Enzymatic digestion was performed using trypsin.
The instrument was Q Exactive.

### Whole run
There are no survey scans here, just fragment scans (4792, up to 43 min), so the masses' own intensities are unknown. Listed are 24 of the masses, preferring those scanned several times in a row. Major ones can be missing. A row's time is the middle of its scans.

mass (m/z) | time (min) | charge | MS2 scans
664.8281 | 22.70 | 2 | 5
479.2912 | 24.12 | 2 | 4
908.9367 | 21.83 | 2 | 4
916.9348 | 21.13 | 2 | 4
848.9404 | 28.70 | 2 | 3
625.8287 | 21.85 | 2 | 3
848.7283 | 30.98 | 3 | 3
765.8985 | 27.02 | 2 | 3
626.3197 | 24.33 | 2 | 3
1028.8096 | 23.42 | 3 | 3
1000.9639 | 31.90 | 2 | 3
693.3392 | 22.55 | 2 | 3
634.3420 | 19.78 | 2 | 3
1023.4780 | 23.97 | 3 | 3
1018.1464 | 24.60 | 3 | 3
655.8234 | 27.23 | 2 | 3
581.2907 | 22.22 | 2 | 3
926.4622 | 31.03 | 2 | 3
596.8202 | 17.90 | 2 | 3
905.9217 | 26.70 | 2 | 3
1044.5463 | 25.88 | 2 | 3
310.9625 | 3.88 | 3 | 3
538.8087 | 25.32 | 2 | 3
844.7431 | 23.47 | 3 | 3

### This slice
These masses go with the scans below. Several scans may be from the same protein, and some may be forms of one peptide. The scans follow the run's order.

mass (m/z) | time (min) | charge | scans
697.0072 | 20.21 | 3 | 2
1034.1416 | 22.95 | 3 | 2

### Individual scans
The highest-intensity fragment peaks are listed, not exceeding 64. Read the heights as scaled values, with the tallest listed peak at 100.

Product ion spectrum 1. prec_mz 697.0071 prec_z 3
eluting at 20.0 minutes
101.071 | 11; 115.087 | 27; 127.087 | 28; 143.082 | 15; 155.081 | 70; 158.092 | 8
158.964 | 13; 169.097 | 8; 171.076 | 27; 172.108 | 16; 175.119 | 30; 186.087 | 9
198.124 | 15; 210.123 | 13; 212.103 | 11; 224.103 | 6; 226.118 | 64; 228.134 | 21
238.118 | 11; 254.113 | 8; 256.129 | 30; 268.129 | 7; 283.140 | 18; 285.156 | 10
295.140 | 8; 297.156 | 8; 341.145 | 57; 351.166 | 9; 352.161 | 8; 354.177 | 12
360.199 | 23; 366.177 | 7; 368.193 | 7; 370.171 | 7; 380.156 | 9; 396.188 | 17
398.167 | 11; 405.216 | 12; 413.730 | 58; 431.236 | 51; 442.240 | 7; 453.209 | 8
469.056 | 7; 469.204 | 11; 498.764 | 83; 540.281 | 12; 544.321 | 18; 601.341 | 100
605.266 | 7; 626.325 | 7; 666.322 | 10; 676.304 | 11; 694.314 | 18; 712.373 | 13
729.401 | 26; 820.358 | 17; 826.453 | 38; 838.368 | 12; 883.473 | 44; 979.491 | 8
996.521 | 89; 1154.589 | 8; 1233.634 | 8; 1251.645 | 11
Best hit: GSPGADGPAGAPGTPGPQGISGQR, probability 90%
Explained peaks:
175.119 y1
360.199 y3
996.521 y10
498.764 y10 2+
1154.589 y12
1251.645 y13
626.325 y13 2+
370.171 b5
838.368 b11
158.092 y1-NH3
979.491 y10-NH3
540.281 y11-H2O 2+
1233.634 y13-H2O
224.103 b3-H2O
352.161 b5-H2O
820.358 b11-H2O
226.118 internal PGA
238.118 internal PGT-H2O
256.129 internal PGT
283.140 internal GPQ
297.156 internal PAGA
341.145 internal PGAD
398.167 internal PGADG
101.071 imm Q

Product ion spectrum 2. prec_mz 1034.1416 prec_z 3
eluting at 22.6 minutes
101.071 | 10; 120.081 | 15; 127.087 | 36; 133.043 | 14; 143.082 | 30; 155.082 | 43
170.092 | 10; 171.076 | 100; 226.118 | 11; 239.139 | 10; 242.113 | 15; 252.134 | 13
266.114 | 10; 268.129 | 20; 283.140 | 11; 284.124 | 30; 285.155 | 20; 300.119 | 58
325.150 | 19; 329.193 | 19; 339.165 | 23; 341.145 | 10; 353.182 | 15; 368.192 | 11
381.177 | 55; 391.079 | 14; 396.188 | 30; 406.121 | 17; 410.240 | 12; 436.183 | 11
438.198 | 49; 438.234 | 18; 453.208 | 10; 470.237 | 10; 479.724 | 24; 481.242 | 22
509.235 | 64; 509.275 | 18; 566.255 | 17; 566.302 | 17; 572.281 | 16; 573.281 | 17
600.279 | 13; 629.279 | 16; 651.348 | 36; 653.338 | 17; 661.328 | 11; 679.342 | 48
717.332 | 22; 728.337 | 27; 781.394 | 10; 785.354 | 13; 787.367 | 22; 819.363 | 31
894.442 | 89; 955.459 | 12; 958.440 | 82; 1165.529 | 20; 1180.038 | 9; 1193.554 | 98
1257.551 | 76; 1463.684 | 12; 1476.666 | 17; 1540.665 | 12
Best hit: GIP[Oxidation]GPPGSP[Oxidation]GPQGFQGPPGEP[Oxidation]GEPGSSGPM[Oxidation]GPR, probability 20%; or GIP[Oxidation]GPPGSP[Oxidation]GPQGFQGPPGEP[Oxidation]GEPGSSGP[Oxidation]MGPR, probability 10%
The peaks do not settle the modification site.
Explained peaks, assuming the first:
329.193 y3
573.281 y5
717.332 y7
958.440 y10
479.724 y10 2+
1257.551 y13
629.279 y13 2+
1540.665 y16
819.363 y17 2+
438.234 b5
679.342 b8
1463.684 b16
566.302 y6-CH4SO
653.338 y7-CH4SO
894.442 y10-CH4SO
1193.554 y13-CH4SO
1476.666 y16-CH4SO
787.367 y17-CH4SO 2+
661.328 b8-H2O
410.240 a5
651.348 a8
242.113 internal PGS
252.134 internal GPP
266.114 internal PGE-H2O
268.129 internal P[Oxidation]GP
283.140 internal GPQ
284.124 internal PGE
300.119 internal GEP[Oxidation]
339.165 internal PPGS
341.145 internal GEPG
381.177 internal PPGE
396.188 internal P[Oxidation]GPQ
453.208 internal P[Oxidation]GPQG
509.235 internal P[Oxidation]GPPGS
600.279 internal P[Oxidation]GPQGF
101.071 imm Q
120.081 imm F

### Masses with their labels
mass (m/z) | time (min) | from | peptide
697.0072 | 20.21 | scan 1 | GSPGADGPAGAPGTPGPQGISGQR
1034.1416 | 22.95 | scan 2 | GIP[Oxidation]GPPGSP[Oxidation]GPQGFQGPPGEP[Oxidation]GEPGSSGPM[Oxidation]GPR (only a guess)